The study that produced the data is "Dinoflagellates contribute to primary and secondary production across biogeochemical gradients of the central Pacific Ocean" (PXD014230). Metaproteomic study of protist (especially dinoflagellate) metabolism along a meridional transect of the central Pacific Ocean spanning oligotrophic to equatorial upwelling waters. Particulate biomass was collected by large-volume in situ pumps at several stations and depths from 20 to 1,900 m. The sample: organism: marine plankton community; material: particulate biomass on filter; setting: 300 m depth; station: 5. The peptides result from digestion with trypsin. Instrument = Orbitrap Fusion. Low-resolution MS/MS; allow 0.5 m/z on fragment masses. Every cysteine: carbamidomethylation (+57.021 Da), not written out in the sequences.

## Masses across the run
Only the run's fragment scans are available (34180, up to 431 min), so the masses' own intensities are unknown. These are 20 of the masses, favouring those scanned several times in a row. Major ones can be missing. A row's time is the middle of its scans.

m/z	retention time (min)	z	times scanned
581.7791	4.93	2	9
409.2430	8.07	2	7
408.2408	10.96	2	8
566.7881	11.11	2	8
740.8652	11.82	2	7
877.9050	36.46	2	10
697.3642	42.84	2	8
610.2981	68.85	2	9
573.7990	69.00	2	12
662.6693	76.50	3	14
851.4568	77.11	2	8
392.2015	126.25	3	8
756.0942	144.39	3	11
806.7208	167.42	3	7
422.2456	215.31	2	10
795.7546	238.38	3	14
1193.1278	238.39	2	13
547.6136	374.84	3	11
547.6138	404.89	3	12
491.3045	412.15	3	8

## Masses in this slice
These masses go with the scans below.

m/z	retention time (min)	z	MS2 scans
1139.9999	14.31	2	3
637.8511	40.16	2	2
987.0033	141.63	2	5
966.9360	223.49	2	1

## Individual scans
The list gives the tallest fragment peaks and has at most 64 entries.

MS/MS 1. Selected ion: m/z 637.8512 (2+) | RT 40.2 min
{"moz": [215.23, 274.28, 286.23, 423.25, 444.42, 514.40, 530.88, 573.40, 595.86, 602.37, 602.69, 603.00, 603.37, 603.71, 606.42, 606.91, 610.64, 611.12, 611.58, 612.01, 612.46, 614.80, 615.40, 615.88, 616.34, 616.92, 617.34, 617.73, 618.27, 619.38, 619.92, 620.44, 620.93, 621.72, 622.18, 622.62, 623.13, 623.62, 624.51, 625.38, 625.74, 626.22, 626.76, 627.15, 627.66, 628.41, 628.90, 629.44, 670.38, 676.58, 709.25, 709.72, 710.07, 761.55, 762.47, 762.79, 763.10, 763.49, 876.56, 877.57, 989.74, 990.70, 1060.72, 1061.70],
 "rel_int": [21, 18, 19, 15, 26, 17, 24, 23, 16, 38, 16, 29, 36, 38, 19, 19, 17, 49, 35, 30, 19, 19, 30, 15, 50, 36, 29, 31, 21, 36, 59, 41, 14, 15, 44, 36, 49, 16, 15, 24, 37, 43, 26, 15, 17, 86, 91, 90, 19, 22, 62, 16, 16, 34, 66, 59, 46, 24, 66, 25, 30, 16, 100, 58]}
Matched peaks: y2 +VR 274.28; y4 +GL 444.42; y5 +E 573.40; y7 +ST 761.55; y8 +D 876.56; y9 +L 989.74; y10 +A 1060.72; y10++ 530.88; b2 +TI 215.23; b3 +A 286.23; b5 +LD 514.40; precursor-H2O++ 628.90; y8 iso1 877.57; y9 iso1 990.70; y10 iso1 1061.70
Peptide: TIALDSTEGLVR
Match probability: 99%

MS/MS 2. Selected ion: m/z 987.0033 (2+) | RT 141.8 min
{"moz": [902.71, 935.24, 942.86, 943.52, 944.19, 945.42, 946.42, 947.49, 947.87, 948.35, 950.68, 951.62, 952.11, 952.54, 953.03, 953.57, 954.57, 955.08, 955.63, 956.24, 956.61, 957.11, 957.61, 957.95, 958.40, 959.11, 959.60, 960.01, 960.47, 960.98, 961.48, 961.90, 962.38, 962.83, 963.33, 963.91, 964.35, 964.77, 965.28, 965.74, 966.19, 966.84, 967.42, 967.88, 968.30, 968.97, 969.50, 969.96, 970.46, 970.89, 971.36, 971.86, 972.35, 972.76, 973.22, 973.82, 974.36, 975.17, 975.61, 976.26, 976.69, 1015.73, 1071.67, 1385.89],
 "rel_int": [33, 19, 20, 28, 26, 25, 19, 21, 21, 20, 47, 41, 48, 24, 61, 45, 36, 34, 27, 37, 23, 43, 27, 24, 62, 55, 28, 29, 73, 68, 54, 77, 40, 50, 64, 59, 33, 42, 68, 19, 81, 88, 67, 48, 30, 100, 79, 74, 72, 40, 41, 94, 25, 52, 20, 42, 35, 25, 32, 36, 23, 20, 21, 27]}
Matched peaks: -
Peptide: no confident match

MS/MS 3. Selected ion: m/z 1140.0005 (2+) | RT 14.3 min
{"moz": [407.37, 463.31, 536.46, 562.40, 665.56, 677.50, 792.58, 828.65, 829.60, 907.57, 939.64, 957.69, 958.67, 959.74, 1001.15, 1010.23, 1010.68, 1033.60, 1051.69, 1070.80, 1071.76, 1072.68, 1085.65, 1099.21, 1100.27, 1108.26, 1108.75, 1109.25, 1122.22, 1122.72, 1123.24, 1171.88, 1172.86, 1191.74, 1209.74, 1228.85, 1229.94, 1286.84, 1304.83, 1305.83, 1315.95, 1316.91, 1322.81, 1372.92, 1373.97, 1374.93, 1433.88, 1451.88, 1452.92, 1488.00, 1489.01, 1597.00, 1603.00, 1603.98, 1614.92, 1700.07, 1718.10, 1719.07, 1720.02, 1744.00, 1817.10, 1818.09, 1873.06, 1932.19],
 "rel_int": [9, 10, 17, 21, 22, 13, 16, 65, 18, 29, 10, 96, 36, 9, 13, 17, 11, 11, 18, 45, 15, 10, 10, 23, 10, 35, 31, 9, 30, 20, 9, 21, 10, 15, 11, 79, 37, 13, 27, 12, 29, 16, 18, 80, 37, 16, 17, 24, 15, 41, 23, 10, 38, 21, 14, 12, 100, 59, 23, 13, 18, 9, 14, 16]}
Matched peaks: y3 +FLK 407.37; y4 +E 536.46; y5 +E 665.56; y6 +Y 828.65; y12 1372.92; y13 +D 1488.00; y14 +D 1603.00; y15 +D 1718.10; y16 +V 1817.10; y17 +D 1932.19; y18++ +S 1010.23; b4 463.31; b5 +V 562.40; b6 +D 677.50; b7 +D 792.58; b8 +D 907.57; b14 1451.88; b15 +Y 1614.92; b16 +E 1744.00; b17 +E 1873.06; b14-H2O 1433.88; b15-H2O 1597.00; y6 iso1 829.60; y12 iso1 1373.97; b14 iso1 1452.92; y13 iso1 1489.01; y14 iso1 1603.98; y15 iso1 1719.07; y16 iso1 1818.09
Peptide: M(+15.99)ISDVDDDESGTIGYEEFLK
Match probability: 98%

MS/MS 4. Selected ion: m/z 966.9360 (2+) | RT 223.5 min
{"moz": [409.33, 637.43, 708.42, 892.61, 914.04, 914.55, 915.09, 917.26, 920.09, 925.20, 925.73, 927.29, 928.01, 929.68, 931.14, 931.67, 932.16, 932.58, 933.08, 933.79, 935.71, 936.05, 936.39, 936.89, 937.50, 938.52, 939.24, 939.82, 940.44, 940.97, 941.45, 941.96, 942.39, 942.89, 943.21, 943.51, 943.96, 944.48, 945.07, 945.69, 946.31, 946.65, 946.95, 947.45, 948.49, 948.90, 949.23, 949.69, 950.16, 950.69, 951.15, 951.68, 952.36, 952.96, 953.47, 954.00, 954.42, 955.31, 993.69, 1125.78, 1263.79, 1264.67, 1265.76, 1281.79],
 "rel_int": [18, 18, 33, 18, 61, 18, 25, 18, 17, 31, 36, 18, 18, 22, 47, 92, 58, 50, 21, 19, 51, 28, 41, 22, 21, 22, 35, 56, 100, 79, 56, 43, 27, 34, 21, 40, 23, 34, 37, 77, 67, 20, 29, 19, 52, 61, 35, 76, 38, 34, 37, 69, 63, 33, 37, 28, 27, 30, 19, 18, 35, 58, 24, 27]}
Matched peaks: y3 +FSR 409.33; y5 +EV 637.43; y6 +A 708.42; y8 +AI 892.61; y9 +T 993.69; y12 +SNS 1281.79; y16++ 931.67; b8 940.44
Peptide: ACCM(+15.99)ISNSTAIAEVFSR
Match probability: 90%

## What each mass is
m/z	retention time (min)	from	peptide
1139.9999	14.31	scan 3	M(+15.99)ISDVDDDESGTIGYEEFLK
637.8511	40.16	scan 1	TIALDSTEGLVR
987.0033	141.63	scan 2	unknown
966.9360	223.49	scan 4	ACCM(+15.99)ISNSTAIAEVFSR